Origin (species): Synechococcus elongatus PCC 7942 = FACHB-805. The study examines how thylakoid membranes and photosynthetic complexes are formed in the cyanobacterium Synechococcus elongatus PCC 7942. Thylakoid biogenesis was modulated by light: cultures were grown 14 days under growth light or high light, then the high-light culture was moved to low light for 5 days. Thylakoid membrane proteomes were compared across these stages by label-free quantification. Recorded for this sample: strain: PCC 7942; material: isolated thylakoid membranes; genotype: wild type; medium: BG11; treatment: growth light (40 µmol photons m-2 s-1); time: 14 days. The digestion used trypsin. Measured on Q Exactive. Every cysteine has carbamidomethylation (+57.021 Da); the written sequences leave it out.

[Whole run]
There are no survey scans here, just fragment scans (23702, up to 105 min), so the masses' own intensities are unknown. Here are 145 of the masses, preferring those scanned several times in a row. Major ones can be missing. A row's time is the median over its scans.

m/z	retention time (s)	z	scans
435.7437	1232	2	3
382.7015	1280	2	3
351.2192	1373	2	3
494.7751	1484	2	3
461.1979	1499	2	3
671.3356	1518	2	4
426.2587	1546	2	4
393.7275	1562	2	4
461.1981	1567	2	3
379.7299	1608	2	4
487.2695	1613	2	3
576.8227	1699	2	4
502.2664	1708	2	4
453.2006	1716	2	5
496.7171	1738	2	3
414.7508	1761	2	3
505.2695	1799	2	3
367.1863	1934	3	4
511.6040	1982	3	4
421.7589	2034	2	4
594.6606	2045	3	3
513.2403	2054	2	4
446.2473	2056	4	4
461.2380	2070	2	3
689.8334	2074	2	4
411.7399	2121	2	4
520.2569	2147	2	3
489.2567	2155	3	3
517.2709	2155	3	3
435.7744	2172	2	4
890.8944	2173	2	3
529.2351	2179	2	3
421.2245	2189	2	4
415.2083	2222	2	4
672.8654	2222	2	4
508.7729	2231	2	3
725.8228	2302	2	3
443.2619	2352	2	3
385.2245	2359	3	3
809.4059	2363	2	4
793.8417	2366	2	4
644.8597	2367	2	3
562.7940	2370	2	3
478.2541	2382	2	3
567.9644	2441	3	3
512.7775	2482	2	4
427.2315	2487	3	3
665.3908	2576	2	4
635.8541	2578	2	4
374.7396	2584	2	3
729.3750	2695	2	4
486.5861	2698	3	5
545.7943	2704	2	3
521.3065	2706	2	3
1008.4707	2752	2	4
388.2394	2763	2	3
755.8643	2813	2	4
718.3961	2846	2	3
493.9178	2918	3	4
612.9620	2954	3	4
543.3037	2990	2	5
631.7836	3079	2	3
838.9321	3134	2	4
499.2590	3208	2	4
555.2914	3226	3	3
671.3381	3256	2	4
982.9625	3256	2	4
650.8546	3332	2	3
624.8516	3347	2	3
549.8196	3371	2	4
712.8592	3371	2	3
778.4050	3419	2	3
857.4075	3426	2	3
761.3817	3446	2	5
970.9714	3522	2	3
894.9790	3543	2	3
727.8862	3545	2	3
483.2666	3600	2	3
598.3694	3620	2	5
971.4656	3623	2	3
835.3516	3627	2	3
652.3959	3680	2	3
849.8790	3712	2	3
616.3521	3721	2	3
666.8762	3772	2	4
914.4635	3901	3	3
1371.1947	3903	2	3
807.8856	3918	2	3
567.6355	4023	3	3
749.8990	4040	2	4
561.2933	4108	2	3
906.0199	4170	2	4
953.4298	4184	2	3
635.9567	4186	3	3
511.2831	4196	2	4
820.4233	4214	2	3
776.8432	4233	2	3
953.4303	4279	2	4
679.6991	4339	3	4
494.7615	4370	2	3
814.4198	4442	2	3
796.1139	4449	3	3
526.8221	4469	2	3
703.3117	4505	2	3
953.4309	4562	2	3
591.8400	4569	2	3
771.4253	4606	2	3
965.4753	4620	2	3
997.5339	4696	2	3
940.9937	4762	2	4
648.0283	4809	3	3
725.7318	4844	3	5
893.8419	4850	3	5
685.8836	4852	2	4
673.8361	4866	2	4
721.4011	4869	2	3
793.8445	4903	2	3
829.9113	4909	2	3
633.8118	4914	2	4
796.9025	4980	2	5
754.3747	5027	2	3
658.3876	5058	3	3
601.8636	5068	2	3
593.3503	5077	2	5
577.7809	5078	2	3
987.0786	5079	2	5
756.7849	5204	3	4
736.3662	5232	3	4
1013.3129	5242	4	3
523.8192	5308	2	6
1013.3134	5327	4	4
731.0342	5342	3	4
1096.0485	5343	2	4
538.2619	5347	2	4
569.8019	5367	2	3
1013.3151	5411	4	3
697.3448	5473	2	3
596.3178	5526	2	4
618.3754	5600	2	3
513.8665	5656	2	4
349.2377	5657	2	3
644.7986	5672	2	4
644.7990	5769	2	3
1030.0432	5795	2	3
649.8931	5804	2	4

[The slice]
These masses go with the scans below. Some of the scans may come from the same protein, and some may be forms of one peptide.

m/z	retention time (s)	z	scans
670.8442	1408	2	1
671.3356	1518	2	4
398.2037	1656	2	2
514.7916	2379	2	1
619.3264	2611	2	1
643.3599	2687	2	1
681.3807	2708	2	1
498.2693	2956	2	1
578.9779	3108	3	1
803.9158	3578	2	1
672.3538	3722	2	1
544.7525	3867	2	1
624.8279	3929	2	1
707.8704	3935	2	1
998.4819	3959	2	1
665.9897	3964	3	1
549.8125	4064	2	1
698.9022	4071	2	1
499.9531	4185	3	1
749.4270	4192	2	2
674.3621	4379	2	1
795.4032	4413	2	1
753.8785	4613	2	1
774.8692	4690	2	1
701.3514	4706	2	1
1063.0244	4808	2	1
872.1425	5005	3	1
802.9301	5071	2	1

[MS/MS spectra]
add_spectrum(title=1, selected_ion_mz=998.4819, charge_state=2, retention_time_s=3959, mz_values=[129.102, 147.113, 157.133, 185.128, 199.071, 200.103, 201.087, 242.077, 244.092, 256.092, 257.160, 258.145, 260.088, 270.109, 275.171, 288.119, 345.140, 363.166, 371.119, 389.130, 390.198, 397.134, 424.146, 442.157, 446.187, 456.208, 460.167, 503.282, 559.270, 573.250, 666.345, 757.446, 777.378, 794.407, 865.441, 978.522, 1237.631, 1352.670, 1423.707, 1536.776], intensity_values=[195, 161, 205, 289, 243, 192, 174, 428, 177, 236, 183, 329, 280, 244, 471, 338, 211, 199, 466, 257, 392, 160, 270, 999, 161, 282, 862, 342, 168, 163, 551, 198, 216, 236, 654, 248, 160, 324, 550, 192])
Fragment assignments:
147.11: y1
275.17: y2
390.20: y3
503.28: y4
666.35: y5
794.41: y6
865.44: y7
978.52: y8
1237.63: y11
1352.67: y12
1423.71: y13
1536.78: y14
260.09: b3
389.13: b4
460.17: b5
573.25: b6
129.10: y1-H2O
257.16: y2-H2O
258.15: y2-NH3
777.38: y6-NH3
242.08: b3-H2O
371.12: b4-H2O
442.16: b5-H2O
157.13: internal AI-CO
185.13: internal AI
200.10: internal AQ
201.09: internal EA
244.09: internal DQ
270.11: internal SEA-H2O
288.12: internal SEA
345.14: internal GSEA
363.17: internal AQY
ID: DGSEAIADSTAIAQYLDQK [99%]

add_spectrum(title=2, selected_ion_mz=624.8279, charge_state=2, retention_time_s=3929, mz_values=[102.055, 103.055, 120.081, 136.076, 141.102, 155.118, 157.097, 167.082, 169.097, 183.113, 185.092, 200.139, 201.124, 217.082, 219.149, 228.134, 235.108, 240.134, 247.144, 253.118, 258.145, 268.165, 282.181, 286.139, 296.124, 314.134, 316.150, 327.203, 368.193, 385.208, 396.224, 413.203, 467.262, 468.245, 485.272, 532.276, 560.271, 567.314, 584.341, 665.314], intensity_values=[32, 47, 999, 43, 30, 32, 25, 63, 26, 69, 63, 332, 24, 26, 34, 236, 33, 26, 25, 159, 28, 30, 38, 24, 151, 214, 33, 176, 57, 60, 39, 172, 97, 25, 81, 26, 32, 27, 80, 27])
Fragment assignments:
253.12: y2
665.31: y6
228.13: b2
327.20: b3
485.27: b5
584.34: b6
235.11: y2-H2O
396.22: b4-H2O
467.26: b5-H2O
468.25: b5-NH3
567.31: b6-NH3
200.14: a2
157.10: internal PS-CO
167.08: internal PS-H2O
185.09: internal PS
217.08: internal SE
219.15: internal VF-CO
240.13: internal VSA-H2O
247.14: internal VF
258.15: internal VSA
268.17: internal AVP
296.12: internal PSE-H2O
314.13: internal PSE
316.15: internal SEV
413.20: internal VPSE
560.27: internal PSEVF
102.06: imm(E)
120.08: imm(F)
ID: NLVSAVPSEVFS [85%]; or other [15%]

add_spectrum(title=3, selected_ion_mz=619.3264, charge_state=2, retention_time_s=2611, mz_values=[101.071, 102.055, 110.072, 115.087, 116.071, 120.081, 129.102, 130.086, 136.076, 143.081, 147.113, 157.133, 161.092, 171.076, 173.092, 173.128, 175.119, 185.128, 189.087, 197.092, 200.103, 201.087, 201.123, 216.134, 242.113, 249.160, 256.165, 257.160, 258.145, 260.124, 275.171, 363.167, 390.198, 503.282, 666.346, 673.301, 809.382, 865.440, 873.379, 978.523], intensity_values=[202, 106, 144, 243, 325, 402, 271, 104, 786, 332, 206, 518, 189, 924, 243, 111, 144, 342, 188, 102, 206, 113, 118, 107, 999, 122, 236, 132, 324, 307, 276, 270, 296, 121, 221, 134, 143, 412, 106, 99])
Relative to scan 1, the neutral mass is about 758.31 Da lighter. Shared peaks include that scan's y1, y2, y3, y4, y5, y7 and y8.
Fragment assignments:
147.11: y1
275.17: y2
390.20: y3
503.28: y4
666.35: y5
865.44: y7
978.52: y8
189.09: b2
260.12: b3
129.10: y1-H2O
130.09: y1-NH3
257.16: y2-H2O
258.15: y2-NH3
171.08: b2-H2O
242.11: b3-H2O
161.09: a2
157.13: internal AI-CO
173.09: internal TA
185.13: internal AI
200.10: internal AQ
256.17: internal AIA
363.17: internal AQY
101.07: imm(Q)
136.08: imm(Y)
ID: STAIAQYLDQK [99%]

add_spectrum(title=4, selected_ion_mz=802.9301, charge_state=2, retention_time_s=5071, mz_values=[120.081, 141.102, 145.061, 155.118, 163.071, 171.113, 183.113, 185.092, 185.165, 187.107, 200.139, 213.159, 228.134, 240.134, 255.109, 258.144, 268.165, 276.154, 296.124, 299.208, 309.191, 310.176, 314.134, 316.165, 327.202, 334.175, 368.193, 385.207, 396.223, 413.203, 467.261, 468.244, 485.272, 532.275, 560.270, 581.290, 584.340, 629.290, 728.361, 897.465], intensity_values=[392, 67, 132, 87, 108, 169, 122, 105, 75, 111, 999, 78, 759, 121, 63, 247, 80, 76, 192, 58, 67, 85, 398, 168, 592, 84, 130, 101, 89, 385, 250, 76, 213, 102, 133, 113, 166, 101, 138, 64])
Relative to scan 2, this peptide measures about 356.20 Da heavier. Shared peaks include that scan's b2, b3, b5 and b6.
Fragment assignments:
163.07: y2
276.15: y3
228.13: b2
327.20: b3
485.27: b5
584.34: b6
897.47: b9
145.06: y2-H2O
258.14: y3-H2O
309.19: b3-H2O
310.18: b3-NH3
396.22: b4-H2O
467.26: b5-H2O
468.24: b5-NH3
200.14: a2
299.21: a3
171.11: internal AV
185.09: internal PS
185.17: internal LV-CO
187.11: internal VS
213.16: internal LV
268.17: internal AVP
296.12: internal PSE-H2O
314.13: internal PSE
316.17: internal VFS-H2O
334.18: internal VFS
413.20: internal VPSE
560.27: internal PSEVF
120.08: imm(F)
ID: NLVSAVPSEVFSVLGS [90%]

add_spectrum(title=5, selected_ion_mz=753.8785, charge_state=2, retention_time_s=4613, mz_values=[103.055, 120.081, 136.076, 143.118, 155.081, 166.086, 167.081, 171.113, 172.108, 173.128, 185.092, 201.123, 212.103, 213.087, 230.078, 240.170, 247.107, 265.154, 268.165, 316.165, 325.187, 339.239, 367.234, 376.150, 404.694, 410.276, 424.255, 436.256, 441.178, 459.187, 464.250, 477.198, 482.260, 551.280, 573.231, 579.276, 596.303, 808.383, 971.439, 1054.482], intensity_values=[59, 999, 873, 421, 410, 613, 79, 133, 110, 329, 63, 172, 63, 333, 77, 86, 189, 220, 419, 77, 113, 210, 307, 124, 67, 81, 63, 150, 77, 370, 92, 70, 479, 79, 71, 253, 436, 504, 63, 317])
Fragment assignments:
166.09: y1
265.15: y2
171.11: b2
268.17: b3
325.19: b4
143.12: a2
240.17: a3
155.08: internal PG
173.13: internal TV-CO
185.09: internal PD-CO
201.12: internal TV
212.10: internal NP
213.09: internal PD
230.08: internal DN
367.23: internal PGLV
376.15: internal PDY
477.20: internal PDYT
482.26: internal PGLVD
596.30: internal PGLVDN
120.08: imm(F)
136.08: imm(Y)
ID: GIPGLVDNPDYTVF [65%]; or other [35%]

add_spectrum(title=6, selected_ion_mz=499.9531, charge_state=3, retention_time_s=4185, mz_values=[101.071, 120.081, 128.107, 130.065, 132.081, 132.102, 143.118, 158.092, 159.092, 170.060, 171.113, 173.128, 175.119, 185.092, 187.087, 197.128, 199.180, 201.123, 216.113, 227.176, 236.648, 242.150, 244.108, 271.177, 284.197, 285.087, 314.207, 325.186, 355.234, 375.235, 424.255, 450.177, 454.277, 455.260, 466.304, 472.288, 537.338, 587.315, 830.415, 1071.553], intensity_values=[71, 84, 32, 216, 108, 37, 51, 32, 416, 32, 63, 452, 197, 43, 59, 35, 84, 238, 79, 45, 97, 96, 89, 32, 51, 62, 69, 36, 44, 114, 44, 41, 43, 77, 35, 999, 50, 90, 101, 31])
Fragment assignments:
175.12: y1
375.24: y3
472.29: y4
236.65: y4++
587.32: y5
830.42: y7
1071.55: y10
201.12: b2
314.21: b3
158.09: y1-NH3
271.18: y2-NH3
454.28: y4-H2O
455.26: y4-NH3
466.30: b5-H2O
537.34: b6-H2O
173.13: a2
143.12: internal LG-CO
171.11: internal LG
185.09: internal PS
199.18: internal LL-CO
216.11: internal GW-CO
227.18: internal LL
242.15: internal LGA
244.11: internal GW
284.20: internal LLG
355.23: internal LLGA
159.09: imm(W)
ID: TVLLGALGWDPSLR [99%]

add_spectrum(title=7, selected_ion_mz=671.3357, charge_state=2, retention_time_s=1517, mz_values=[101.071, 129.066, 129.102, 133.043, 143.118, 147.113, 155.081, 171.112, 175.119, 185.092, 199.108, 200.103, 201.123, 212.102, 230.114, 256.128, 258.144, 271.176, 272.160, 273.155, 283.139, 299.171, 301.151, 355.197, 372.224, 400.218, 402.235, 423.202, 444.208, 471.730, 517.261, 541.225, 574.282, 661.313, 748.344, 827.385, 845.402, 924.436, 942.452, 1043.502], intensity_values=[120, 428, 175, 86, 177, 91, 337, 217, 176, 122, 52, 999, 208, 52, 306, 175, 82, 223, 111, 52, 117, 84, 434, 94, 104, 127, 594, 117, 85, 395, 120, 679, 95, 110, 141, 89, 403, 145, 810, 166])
Fragment assignments:
147.11: y1
402.24: y4
517.26: y5
574.28: y6
661.31: y7
748.34: y8
845.40: y9
423.20: y9++
942.45: y10
471.73: y10++
1043.50: y11
129.07: b2
200.10: b3
299.17: b4
400.22: b5
129.10: y1-H2O
827.39: y9-H2O
924.44: y10-H2O
101.07: a2
271.18: a4
372.22: a5
143.12: internal AV-CO
155.08: internal GP
171.11: internal AV
185.09: internal PS
199.11: internal TP
201.12: internal VT
256.13: internal GPT
272.16: internal AVT
541.23: internal PPSSGN(deam)
ID: GAAVTPPSSGN(deam)GPTK [99%]

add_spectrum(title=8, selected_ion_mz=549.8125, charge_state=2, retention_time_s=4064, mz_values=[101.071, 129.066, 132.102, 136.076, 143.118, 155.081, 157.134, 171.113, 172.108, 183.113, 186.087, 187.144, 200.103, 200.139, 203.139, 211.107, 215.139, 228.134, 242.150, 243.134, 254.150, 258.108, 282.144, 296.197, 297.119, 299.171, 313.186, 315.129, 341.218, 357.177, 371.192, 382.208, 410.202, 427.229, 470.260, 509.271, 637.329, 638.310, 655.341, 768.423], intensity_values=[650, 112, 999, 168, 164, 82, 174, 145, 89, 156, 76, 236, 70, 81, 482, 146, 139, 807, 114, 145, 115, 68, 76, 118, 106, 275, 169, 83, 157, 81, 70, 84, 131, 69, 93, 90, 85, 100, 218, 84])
Fragment assignments:
132.10: y1
203.14: y2
228.13: b2
341.22: b3
470.26: b4
655.34: b6
768.42: b7
313.19: y3-H2O
211.11: b2-NH3
637.33: b6-H2O
638.31: b6-NH3
200.14: a2
143.12: internal GL-CO
171.11: internal GL
172.11: internal QA-CO
186.09: internal QG
200.10: internal QA
215.14: internal LE-CO
242.15: internal LQ
243.13: internal LE
258.11: internal EQ
297.12: internal EQG-H2O
299.17: internal QGL
315.13: internal EQG
357.18: internal NLE
371.19: internal LEQ
427.23: internal QGLQ
101.07: imm(Q)
ID: LNLEQGLQAL [99%]

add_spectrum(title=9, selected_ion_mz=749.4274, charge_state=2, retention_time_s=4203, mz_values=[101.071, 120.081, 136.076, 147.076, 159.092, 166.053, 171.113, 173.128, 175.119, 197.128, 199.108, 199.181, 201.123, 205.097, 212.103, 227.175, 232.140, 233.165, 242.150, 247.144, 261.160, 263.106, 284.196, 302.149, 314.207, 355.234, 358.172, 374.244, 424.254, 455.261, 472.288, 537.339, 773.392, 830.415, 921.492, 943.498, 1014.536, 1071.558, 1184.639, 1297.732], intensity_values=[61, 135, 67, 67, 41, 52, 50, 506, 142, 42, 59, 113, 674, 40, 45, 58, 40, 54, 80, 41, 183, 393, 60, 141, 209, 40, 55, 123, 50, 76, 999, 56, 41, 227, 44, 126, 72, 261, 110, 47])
The same neutral mass as scan 6, in a different charge state and at about the same time. Recurring here: that scan's b2, b3, y1, y4, y7 and y10.
Fragment assignments:
175.12: y1
472.29: y4
773.39: y6
830.42: y7
943.50: y8
1014.54: y9
1071.56: y10
1184.64: y11
1297.73: y12
201.12: b2
314.21: b3
455.26: y4-NH3
537.34: b6-H2O
173.13: a2
171.11: internal LG
199.18: internal LL-CO
227.18: internal LL
242.15: internal LGA
284.20: internal LLG
355.23: internal LLGA
159.09: imm(W)
ID: TVLLGALGWDPSLR [99%]

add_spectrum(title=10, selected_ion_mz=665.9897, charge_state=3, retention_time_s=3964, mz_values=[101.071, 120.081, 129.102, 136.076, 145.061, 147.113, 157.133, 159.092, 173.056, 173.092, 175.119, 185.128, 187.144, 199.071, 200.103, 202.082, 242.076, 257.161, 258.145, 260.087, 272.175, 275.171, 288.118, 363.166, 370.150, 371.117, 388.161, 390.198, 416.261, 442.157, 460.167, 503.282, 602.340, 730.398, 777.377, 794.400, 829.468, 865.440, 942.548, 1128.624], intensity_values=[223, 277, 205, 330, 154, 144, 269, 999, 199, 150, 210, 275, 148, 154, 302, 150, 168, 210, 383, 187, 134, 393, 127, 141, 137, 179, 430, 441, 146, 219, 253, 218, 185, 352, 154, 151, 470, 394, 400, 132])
The same neutral mass as scan 1, in a different charge state and at about the same time. Recurring here: scan 1's b3, b5, y1, y2, y3, y4, y6 and y7.
Fragment assignments:
147.11: y1
275.17: y2
390.20: y3
503.28: y4
794.40: y6
865.44: y7
173.06: b2
260.09: b3
460.17: b5
129.10: y1-H2O
257.16: y2-H2O
258.15: y2-NH3
777.38: y6-NH3
242.08: b3-H2O
371.12: b4-H2O
442.16: b5-H2O
145.06: a2
288.12: internal SEA
363.17: internal AQY
101.07: imm(Q)
136.08: imm(Y)
ID: DGSEAIADSTAIAQYLDQK [99%]

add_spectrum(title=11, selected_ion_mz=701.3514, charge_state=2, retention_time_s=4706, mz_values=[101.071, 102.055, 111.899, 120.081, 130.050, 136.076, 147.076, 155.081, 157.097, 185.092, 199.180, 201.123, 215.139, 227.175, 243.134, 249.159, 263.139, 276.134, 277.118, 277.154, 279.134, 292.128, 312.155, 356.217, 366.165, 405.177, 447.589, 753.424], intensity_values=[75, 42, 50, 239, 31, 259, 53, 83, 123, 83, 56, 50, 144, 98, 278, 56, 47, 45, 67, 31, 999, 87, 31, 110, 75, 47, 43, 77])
Fragment assignments:
279.13: y2
366.17: y3
243.13: b2
356.22: b3
215.14: a2
157.10: internal SP-CO
185.09: internal SP
201.12: internal LS
249.16: internal LY-CO
276.13: internal QF
277.12: internal FE
277.15: internal LY
292.13: internal YQ
405.18: internal QFE
101.07: imm(Q)
102.06: imm(E)
120.08: imm(F)
136.08: imm(Y)
ID: LELYQFELSPY [60%]; or other [40%]

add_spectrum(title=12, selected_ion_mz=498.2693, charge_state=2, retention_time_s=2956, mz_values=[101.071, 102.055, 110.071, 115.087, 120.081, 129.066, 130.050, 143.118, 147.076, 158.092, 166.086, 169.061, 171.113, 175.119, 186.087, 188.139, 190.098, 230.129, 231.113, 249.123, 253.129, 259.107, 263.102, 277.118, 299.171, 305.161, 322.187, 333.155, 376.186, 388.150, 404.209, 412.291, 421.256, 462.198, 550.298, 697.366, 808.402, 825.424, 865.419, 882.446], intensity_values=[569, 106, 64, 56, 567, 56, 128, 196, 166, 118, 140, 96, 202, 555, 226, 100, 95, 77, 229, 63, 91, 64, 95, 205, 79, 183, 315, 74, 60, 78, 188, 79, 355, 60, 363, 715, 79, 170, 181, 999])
Fragment assignments:
175.12: y1
322.19: y2
421.26: y3
550.30: y4
697.37: y5
825.42: y6
882.45: y7
171.11: b2
299.17: b3
158.09: y1-NH3
305.16: y2-NH3
808.40: y6-NH3
404.21: y6-H2O++
865.42: y7-NH3
143.12: a2
186.09: internal GQ
249.12: internal FE-CO
259.11: internal FE-H2O
277.12: internal FE
333.16: internal GQF
376.19: internal FEV
462.20: internal GQFE
101.07: imm(Q)
102.06: imm(E)
120.08: imm(F)
ID: IGQFEVFR [99%]

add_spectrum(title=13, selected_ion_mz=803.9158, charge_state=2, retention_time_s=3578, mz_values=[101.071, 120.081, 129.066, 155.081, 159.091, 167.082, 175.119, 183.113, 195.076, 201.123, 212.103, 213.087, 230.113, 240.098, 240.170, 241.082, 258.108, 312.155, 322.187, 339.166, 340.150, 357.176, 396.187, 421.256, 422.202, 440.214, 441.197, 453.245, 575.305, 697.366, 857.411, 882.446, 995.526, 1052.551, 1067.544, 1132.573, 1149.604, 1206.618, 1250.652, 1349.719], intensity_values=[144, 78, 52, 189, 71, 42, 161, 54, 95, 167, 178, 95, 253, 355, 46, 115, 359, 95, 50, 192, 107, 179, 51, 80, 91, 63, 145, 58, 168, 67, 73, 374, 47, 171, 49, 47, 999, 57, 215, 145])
Relative to scan 12, this peptide measures about 611.29 Da heavier. Shared peaks include scan 12's y1, y2, y3, y5 and y7.
Fragment assignments:
175.12: y1
322.19: y2
421.26: y3
697.37: y5
882.45: y7
995.53: y8
1052.55: y9
1149.60: y10
575.31: y10++
1250.65: y11
1349.72: y12
258.11: b2
357.18: b3
1132.57: y10-NH3
240.10: b2-H2O
241.08: b2-NH3
339.17: b3-H2O
340.15: b3-NH3
440.21: b4-H2O
441.20: b4-NH3
101.07: a1
230.11: a2
155.08: internal PG
183.11: internal VT-H2O
201.12: internal VT
453.25: internal PGIGQ
120.08: imm(F)
ID: QEVTPGIGQFEVFR [99%]

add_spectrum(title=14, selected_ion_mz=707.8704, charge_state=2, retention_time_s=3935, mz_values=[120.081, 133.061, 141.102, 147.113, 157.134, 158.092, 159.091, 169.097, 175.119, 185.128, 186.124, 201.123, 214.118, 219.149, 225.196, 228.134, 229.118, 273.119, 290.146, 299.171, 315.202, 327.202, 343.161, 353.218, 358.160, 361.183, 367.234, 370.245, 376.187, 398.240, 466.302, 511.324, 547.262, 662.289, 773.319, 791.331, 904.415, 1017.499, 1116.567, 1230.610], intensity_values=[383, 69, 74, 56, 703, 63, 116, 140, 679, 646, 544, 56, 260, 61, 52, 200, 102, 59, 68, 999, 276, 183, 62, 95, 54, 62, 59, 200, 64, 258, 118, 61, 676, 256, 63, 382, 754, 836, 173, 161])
Fragment assignments:
175.12: y1
290.15: y2
361.18: y3
547.26: y4
662.29: y5
791.33: y6
904.42: y7
1017.50: y8
1116.57: y9
1230.61: y10
185.13: b2
299.17: b3
398.24: b4
511.32: b5
158.09: y1-NH3
273.12: y2-NH3
773.32: y6-H2O
157.13: a2
370.25: a4
186.12: internal NV-CO
214.12: internal NV
228.13: internal LN
327.20: internal LNV
358.16: internal LED
159.09: imm(W)
ID: ALNVLLEDWADR [99%]

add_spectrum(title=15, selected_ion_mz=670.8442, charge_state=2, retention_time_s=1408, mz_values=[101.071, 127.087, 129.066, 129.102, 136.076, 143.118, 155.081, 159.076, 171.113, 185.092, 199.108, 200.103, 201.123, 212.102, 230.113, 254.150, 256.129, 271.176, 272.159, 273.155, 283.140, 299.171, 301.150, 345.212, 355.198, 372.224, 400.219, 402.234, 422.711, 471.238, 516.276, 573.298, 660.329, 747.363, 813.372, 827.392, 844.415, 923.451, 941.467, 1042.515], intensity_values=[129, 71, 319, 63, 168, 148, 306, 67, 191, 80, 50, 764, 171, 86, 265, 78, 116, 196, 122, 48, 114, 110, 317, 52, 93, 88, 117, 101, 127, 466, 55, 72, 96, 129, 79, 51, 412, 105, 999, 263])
Compared with scan 7, this peptide measures about 0.98 Da lighter. Shared peaks include that scan's b2, b3, b4, b5 and y4. Shifted by that mass: that scan's y5 to 516.28, y6 to 573.30, y7 to 660.33, y8 to 747.36, y9 to 844.42.
Fragment assignments:
345.21: y3
402.23: y4
516.28: y5
573.30: y6
660.33: y7
747.36: y8
844.42: y9
422.71: y9++
941.47: y10
471.24: y10++
1042.52: y11
129.07: b2
200.10: b3
299.17: b4
400.22: b5
129.10: y1-H2O
827.39: y9-NH3
923.45: y10-H2O
101.07: a2
271.18: a4
372.22: a5
127.09: internal GP-CO
143.12: internal AV-CO
155.08: internal GP
171.11: internal AV
185.09: internal PS
199.11: internal TP
201.12: internal VT
254.15: internal AVT-H2O
256.13: internal GPT
272.16: internal AVT
ID: GAAVTPPSSGNGPTK [99%]

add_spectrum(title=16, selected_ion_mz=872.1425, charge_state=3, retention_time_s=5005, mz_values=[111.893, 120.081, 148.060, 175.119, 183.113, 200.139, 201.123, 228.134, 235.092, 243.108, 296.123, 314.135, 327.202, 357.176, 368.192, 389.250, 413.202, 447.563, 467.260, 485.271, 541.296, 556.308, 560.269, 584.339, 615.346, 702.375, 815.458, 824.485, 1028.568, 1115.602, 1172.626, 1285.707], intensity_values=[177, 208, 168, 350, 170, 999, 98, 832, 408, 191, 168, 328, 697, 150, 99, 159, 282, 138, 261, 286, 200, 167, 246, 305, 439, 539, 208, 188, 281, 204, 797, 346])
Against scan 4, this peptide measures about 1009.56 Da heavier. Recurring here: scan 4's b2, b3, b5 and b6. Moved by the same mass: scan 4's y2 to 1172.63 (y12 here), y3 to 1285.71 (y13 here).
Fragment assignments:
175.12: y1
389.25: y3
615.35: y5
702.38: y6
815.46: y7
1028.57: y10
1115.60: y11
1172.63: y12
1285.71: y13
228.13: b2
327.20: b3
485.27: b5
584.34: b6
467.26: b5-H2O
200.14: a2
183.11: internal LS-H2O
201.12: internal LS
296.12: internal PSE-H2O
314.14: internal PSE
413.20: internal VPSE
560.27: internal PSEVF
120.08: imm(F)
ID: NLVSAVPSEVFSVLGSGVGLSPETLR [99%]

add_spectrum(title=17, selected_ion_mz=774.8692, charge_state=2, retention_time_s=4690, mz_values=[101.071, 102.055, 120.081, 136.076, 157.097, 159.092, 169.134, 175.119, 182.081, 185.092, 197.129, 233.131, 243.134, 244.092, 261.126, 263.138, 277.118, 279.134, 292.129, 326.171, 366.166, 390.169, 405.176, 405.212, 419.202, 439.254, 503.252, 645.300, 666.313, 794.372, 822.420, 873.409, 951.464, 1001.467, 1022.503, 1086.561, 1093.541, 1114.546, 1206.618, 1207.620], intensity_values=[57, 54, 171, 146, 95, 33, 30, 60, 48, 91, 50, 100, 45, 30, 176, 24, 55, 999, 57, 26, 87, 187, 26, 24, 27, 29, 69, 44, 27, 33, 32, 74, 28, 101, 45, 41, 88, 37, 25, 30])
Fragment assignments:
182.08: y1
279.13: y2
366.17: y3
261.13: b2
390.17: b3
503.25: b4
666.31: b5
794.37: b6
197.13: b2-CH4SO
326.17: b3-CH4SO
439.25: b4-CH4SO
233.13: a2
157.10: internal SP-CO
185.09: internal SP
243.13: internal LE
277.12: internal FE
292.13: internal YQ
405.18: internal QFE
405.21: internal LYQ
101.07: imm(Q)
102.06: imm(E)
120.08: imm(F)
136.08: imm(Y)
ID: M(ox)LELYQFELSPY [99%]

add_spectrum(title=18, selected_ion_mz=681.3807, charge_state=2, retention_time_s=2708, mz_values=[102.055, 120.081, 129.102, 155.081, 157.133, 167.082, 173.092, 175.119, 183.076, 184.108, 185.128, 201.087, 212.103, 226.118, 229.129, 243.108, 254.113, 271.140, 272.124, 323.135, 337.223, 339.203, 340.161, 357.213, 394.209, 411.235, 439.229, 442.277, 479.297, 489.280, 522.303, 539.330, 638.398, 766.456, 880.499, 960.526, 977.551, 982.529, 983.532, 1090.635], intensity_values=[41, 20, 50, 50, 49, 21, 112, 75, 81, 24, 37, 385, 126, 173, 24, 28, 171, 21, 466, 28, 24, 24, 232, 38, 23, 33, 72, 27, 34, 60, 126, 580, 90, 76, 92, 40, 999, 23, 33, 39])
Fragment assignments:
175.12: y1
442.28: y4
539.33: y5
638.40: y6
766.46: y7
880.50: y8
977.55: y9
489.28: y9++
1090.64: y10
201.09: b2
272.12: b3
522.30: y5-NH3
960.53: y9-NH3
183.08: b2-H2O
254.11: b3-H2O
102.06: a1
173.09: a2
155.08: internal PG
157.13: internal AL-CO
184.11: internal PN-CO
185.13: internal AL
212.10: internal PN
243.11: internal NQ
340.16: internal PNQ
439.23: internal PNQV
ID: EAALPNQVPGPLR [99%]

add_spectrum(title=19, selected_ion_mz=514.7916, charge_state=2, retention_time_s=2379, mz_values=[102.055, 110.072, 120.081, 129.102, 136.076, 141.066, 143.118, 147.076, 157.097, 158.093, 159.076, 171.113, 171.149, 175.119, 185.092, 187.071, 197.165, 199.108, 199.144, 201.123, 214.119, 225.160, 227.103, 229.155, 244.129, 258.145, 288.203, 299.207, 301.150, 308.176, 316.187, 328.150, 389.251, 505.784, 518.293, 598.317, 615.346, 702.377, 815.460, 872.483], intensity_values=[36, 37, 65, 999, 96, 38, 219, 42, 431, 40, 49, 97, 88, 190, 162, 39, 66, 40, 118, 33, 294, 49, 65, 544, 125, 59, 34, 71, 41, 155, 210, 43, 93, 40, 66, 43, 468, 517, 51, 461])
Compared with scan 16, the neutral mass is about 1585.84 Da lighter. The peaks in common include scan 16's y1, y3, y5, y6 and y7.
Fragment assignments:
175.12: y1
288.20: y2
389.25: y3
518.29: y4
615.35: y5
308.18: y5++
702.38: y6
815.46: y7
872.48: y8
157.10: b2
214.12: b3
158.09: y1-NH3
598.32: y5-NH3
129.10: a2
505.78: prec-H2O++
143.12: internal GL-CO
171.11: internal GL
185.09: internal SP
199.11: internal PE-CO
201.12: internal LS
227.10: internal PE
258.15: internal GLS
328.15: internal PET
102.06: imm(E)
ID: GVGLSPETLR [99%]

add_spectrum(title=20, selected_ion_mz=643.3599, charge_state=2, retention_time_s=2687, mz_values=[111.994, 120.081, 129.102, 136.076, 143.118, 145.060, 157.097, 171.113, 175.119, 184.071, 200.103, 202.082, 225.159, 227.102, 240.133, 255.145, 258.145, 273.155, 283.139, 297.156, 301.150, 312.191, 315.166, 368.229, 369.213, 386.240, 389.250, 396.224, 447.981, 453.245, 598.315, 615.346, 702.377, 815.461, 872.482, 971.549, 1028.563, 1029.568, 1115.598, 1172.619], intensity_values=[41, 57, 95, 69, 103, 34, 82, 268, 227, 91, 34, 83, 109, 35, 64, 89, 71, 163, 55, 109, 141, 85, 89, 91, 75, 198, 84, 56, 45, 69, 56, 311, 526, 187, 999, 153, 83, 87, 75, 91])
Against scan 19, the neutral mass is about 257.14 Da heavier. Recurring here: that scan's y1, y3, y5, y6, y7 and y8.
Fragment assignments:
175.12: y1
389.25: y3
615.35: y5
702.38: y6
815.46: y7
872.48: y8
971.55: y9
1028.56: y10
1115.60: y11
1172.62: y12
171.11: b2
258.15: b3
315.17: b4
598.32: y5-NH3
240.13: b3-H2O
297.16: b4-H2O
396.22: b5-H2O
453.25: b6-H2O
143.12: a2
129.10: internal GV-CO
145.06: internal GS
157.10: internal GV
184.07: internal GSG-H2O
202.08: internal GSG
227.10: internal PE
301.15: internal GSGV
1029.57: y10 isotope
ID: LGSGVGLSPETLR [99%]

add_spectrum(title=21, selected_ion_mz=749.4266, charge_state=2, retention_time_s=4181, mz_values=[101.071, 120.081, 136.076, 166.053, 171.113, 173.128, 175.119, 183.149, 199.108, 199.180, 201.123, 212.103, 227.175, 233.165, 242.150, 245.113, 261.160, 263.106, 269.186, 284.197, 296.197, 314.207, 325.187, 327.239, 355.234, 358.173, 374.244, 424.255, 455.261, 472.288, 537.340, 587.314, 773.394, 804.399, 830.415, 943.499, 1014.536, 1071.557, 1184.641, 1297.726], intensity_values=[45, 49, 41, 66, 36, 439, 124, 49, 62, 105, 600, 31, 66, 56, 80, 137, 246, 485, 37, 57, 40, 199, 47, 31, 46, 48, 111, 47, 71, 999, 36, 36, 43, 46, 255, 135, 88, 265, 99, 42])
The same neutral mass as scan 6, in a different charge state and at about the same time. Recurring here: that scan's b2, b3, y1, y4, y5, y7 and y10.
Fragment assignments:
175.12: y1
472.29: y4
587.31: y5
773.39: y6
830.42: y7
943.50: y8
1014.54: y9
1071.56: y10
1184.64: y11
1297.73: y12
201.12: b2
314.21: b3
455.26: y4-NH3
296.20: b3-H2O
537.34: b6-H2O
173.13: a2
171.11: internal LG
199.18: internal LL-CO
227.18: internal LL
242.15: internal LGA
284.20: internal LLG
355.23: internal LLGA
ID: TVLLGALGWDPSLR [99%]

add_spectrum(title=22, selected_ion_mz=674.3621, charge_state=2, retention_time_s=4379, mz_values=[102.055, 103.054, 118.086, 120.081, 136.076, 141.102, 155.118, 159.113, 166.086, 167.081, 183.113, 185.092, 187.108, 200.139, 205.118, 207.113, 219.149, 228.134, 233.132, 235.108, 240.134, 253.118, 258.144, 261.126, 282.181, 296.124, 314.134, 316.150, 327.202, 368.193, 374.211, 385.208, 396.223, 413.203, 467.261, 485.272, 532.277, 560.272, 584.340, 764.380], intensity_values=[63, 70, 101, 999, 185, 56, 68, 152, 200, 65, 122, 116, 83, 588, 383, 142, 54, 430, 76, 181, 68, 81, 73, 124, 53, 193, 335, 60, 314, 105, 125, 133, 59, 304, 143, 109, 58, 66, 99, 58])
Against scan 2, the neutral mass is about 99.07 Da heavier. Recurring here: scan 2's b2, b3, b5 and b6. Moved by the same mass: scan 2's y6 to 764.38 (y7 here).
Fragment assignments:
118.09: y1
205.12: y2
764.38: y7
228.13: b2
327.20: b3
485.27: b5
584.34: b6
187.11: y2-H2O
396.22: b4-H2O
467.26: b5-H2O
200.14: a2
167.08: internal PS-H2O
185.09: internal PS
207.11: internal FS-CO
235.11: internal FS
240.13: internal VSA-H2O
258.14: internal VSA
296.12: internal PSE-H2O
314.13: internal PSE
316.15: internal SEV
413.20: internal VPSE
560.27: internal PSEVF
102.06: imm(E)
120.08: imm(F)
ID: NLVSAVPSEVFSV [99%]

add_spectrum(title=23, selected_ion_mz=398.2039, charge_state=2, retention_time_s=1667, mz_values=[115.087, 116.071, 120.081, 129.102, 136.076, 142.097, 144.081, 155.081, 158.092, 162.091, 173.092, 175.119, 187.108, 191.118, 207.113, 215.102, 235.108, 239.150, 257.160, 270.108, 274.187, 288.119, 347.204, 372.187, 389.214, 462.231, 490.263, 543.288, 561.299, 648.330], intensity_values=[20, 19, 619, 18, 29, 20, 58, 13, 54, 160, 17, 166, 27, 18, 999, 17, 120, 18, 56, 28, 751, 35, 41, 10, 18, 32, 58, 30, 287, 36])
Fragment assignments:
175.12: y1
274.19: y2
389.21: y3
490.26: y4
561.30: y5
235.11: b2
158.09: y1-NH3
257.16: y2-NH3
372.19: y3-NH3
543.29: y5-H2O
207.11: a2
155.08: internal AT-H2O
173.09: internal AT
187.11: internal DV-CO
215.10: internal DV
270.11: internal ATD-H2O
288.12: internal ATD
120.08: imm(F)
ID: SFATDVR [98%]

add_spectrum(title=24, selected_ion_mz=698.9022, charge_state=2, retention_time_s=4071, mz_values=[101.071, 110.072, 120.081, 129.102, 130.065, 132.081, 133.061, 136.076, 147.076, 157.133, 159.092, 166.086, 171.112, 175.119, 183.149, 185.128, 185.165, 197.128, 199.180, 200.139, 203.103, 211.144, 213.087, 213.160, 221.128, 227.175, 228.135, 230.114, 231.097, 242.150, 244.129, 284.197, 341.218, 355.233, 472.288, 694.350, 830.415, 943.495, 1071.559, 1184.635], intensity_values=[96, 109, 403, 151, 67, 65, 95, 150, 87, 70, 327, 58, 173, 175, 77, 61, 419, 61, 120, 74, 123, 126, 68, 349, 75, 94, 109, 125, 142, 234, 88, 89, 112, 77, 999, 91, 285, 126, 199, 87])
Against scan 6, this peptide measures about 101.05 Da lighter. Shared peaks include that scan's y1, y4, y7 and y10. Shifted by that mass: that scan's b3 to 213.16 (b2 here).
Fragment assignments:
175.12: y1
472.29: y4
830.42: y7
943.50: y8
1071.56: y10
1184.64: y11
213.16: b2
185.17: a2
157.13: internal AL-CO
171.11: internal LG
185.13: internal AL
199.18: internal LL-CO
213.09: internal DP
227.18: internal LL
242.15: internal LGA
284.20: internal LLG
355.23: internal LLGA
159.09: imm(W)
ID: VLLGALGWDPSLR [99%]

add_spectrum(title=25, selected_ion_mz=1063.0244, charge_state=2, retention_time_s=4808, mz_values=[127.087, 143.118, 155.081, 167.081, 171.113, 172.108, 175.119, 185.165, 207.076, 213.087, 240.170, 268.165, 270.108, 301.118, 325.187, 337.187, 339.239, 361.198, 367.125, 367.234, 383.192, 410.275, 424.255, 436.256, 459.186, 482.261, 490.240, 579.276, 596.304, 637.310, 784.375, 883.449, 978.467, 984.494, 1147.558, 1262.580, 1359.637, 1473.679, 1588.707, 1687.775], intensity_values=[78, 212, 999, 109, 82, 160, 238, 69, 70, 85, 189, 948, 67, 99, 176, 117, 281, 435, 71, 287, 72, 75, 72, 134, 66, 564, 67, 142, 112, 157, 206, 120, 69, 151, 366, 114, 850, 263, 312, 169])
Fragment assignments:
175.12: y1
361.20: y2
490.24: y3
637.31: y4
784.38: y5
883.45: y6
984.49: y7
1147.56: y8
1262.58: y9
1359.64: y10
1473.68: y11
1588.71: y12
1687.78: y13
171.11: b2
268.17: b3
325.19: b4
143.12: a2
240.17: a3
127.09: internal PG-CO
155.08: internal PG
213.09: internal PD
367.23: internal PGLV
482.26: internal PGLVD
596.30: internal PGLVDN
ID: GIPGLVDNPDYTVFFEWR [99%]

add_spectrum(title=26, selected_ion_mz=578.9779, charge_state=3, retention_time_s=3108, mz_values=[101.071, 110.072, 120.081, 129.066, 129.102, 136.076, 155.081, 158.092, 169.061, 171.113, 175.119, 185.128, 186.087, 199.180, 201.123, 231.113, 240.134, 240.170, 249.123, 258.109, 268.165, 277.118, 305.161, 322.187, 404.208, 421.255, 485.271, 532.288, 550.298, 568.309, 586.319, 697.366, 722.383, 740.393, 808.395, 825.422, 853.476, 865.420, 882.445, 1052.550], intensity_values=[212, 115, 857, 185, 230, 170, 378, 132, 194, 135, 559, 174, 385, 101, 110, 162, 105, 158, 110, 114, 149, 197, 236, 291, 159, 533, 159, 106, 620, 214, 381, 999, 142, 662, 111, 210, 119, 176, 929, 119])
Relative to scan 13, this peptide measures about 128.09 Da heavier. The peaks in common include scan 13's y1, y2, y3, y5, y7 and y9. Moved by the same mass: scan 13's b3 to 485.27 (b4 here).
Fragment assignments:
175.12: y1
322.19: y2
421.26: y3
550.30: y4
697.37: y5
825.42: y6
882.45: y7
1052.55: y9
485.27: b4
586.32: b5
740.39: b7
853.48: b8
158.09: y1-NH3
305.16: y2-NH3
532.29: y4-H2O
808.40: y6-NH3
404.21: y6-H2O++
865.42: y7-NH3
240.13: b2-NH3
120.08: b2-H2O++
568.31: b5-H2O
722.38: b7-H2O
155.08: internal PG
171.11: internal GI
186.09: internal GQ
201.12: internal VT
249.12: internal FE-CO
258.11: internal QE
268.17: internal PGI
277.12: internal FE
101.07: imm(Q)
ID: KQEVTPGIGQFEVFR [99%]

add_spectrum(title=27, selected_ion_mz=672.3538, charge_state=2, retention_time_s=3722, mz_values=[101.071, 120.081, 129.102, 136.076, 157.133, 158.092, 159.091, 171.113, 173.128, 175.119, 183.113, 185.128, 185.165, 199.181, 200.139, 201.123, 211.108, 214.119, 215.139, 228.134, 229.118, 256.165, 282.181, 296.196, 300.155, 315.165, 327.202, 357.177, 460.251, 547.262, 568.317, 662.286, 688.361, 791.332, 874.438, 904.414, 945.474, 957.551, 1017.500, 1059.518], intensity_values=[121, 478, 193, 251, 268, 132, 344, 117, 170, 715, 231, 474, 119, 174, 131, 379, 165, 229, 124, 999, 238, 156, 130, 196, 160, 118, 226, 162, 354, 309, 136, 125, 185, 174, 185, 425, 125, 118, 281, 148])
Relative to scan 14, this peptide measures about 71.03 Da lighter. The peaks in common include scan 14's y1, y4, y5, y6, y7 and y8. Moved by the same mass: scan 14's b3 to 228.13 (b2 here), b4 to 327.20 (b3 here).
Fragment assignments:
175.12: y1
547.26: y4
662.29: y5
791.33: y6
904.41: y7
1017.50: y8
228.13: b2
327.20: b3
158.09: y1-NH3
211.11: b2-NH3
200.14: a2
214.12: internal NV
159.09: imm(W)
ID: LNVLLEDWADR [99%]

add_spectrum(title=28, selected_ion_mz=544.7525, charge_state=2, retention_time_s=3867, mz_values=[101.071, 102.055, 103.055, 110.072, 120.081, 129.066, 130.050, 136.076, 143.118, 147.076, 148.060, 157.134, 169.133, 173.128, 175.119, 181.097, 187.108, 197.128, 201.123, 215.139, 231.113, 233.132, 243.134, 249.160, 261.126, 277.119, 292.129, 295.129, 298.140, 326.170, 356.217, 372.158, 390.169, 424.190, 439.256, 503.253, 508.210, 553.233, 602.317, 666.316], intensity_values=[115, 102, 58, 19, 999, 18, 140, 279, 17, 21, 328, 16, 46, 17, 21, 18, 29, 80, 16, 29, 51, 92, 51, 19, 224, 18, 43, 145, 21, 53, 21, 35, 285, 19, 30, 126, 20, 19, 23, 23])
Relative to scan 17, the neutral mass is about 460.23 Da lighter. Shared peaks include scan 17's b2, b3, b4 and b5.
Fragment assignments:
148.06: y1
295.13: y2
261.13: b2
390.17: b3
503.25: b4
666.32: b5
130.05: y1-H2O
277.12: y2-H2O
197.13: b2-CH4SO
326.17: b3-CH4SO
372.16: b3-H2O
439.26: b4-CH4SO
602.32: b5-CH4SO
233.13: a2
215.14: internal LE-CO
243.13: internal LE
292.13: internal YQ
356.22: internal LEL
101.07: imm(Q)
102.06: imm(E)
120.08: imm(F)
136.08: imm(Y)
ID: M(ox)LELYQFE [99%]

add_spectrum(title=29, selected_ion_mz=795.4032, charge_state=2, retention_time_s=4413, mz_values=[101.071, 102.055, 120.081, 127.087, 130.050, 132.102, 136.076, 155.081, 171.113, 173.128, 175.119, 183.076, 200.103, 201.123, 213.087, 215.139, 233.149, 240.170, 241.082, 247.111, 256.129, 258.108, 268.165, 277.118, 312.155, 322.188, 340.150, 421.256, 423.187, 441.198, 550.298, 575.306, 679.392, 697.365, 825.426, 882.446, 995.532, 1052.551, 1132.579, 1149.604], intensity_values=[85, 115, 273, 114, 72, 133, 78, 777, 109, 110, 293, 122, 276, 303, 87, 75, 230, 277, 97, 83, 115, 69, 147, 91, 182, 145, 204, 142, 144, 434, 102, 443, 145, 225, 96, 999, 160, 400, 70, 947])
Compared with scan 13, the neutral mass is about 17.03 Da lighter. Recurring here: that scan's y2, y3, y5, y7, y8, y9, y10 and y10++. Shifted by that mass: scan 13's b2 to 241.08, b3 to 340.15.
Fragment assignments:
175.12: y1
322.19: y2
421.26: y3
550.30: y4
697.37: y5
825.43: y6
882.45: y7
995.53: y8
1052.55: y9
1149.60: y10
575.31: y10++
241.08: b2
340.15: b3
441.20: b4
1132.58: y10-NH3
423.19: b4-H2O
213.09: a2
312.16: a3
127.09: internal PG-CO
155.08: internal PG
171.11: internal GI
173.13: internal VT-CO
201.12: internal VT
256.13: internal TPG
268.17: internal PGI
277.12: internal FE
101.07: imm(Q)
102.06: imm(E)
120.08: imm(F)
ID: (pyro)-QEVTPGIGQFEVFR [99%]

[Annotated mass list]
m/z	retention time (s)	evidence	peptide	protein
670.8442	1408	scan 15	GAAVTPPSSGNGPTK	Glutathione S-transferase (Q31Q49)
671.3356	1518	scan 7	GAAVTPPSSGN(deam)GPTK	Glutathione S-transferase (Q31Q49)
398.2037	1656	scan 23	SFATDVR	Glutathione S-transferase (Q31Q49)
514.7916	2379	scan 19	GVGLSPETLR	Glutathione S-transferase (Q31Q49)
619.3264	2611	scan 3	STAIAQYLDQK	Glutathione S-transferase (Q31Q49)
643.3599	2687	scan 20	LGSGVGLSPETLR	Glutathione S-transferase (Q31Q49)
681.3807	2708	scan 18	EAALPNQVPGPLR	Glutathione S-transferase (Q31Q49)
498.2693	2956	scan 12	IGQFEVFR	Glutathione S-transferase (Q31Q49)
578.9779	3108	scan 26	KQEVTPGIGQFEVFR	Glutathione S-transferase (Q31Q49)
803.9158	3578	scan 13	QEVTPGIGQFEVFR	Glutathione S-transferase (Q31Q49)
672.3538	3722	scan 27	LNVLLEDWADR	Glutathione S-transferase (Q31Q49)
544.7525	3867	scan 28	M(ox)LELYQFE	Glutathione S-transferase (Q31Q49)
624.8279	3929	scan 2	NLVSAVPSEVFS	Glutathione S-transferase (Q31Q49)
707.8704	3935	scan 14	ALNVLLEDWADR	Glutathione S-transferase (Q31Q49)
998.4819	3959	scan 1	DGSEAIADSTAIAQYLDQK	Glutathione S-transferase (Q31Q49)
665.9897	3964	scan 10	DGSEAIADSTAIAQYLDQK	Glutathione S-transferase (Q31Q49)
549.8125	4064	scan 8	LNLEQGLQAL	Glutathione S-transferase (Q31Q49)
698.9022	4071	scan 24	VLLGALGWDPSLR	Glutathione S-transferase (Q31Q49)
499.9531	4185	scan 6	TVLLGALGWDPSLR	Glutathione S-transferase (Q31Q49)
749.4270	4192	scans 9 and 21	TVLLGALGWDPSLR	Glutathione S-transferase (Q31Q49)
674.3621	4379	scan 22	NLVSAVPSEVFSV	Glutathione S-transferase (Q31Q49)
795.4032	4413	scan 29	(pyro)-QEVTPGIGQFEVFR	Glutathione S-transferase (Q31Q49)
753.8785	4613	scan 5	GIPGLVDNPDYTVF (uncertain)	Glutathione S-transferase (Q31Q49), if the peptide is right
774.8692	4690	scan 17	M(ox)LELYQFELSPY	Glutathione S-transferase (Q31Q49)
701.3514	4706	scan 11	LELYQFELSPY (uncertain)	Glutathione S-transferase (Q31Q49), if the peptide is right
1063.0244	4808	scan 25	GIPGLVDNPDYTVFFEWR	Glutathione S-transferase (Q31Q49)
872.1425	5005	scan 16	NLVSAVPSEVFSVLGSGVGLSPETLR	Glutathione S-transferase (Q31Q49)
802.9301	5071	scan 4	NLVSAVPSEVFSVLGS	Glutathione S-transferase (Q31Q49)

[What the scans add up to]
- Scans 1, 2, 3, 4, 6, 7, 8, 9, 10, 12, 13, 14, 15, 16, 17, 18, 19, 20, 21, 22, 23, 24, 25, 26, 27, 28 and 29: 22 peptides of Glutathione S-transferase (Synpcc7942_0788, Q31Q49). These scans cover residues 1-12, 29-43, 55-73, 88-159, 163-172, 219-236 and 246-260 of its 264 residues. Scans 5 and 11 may belong here too.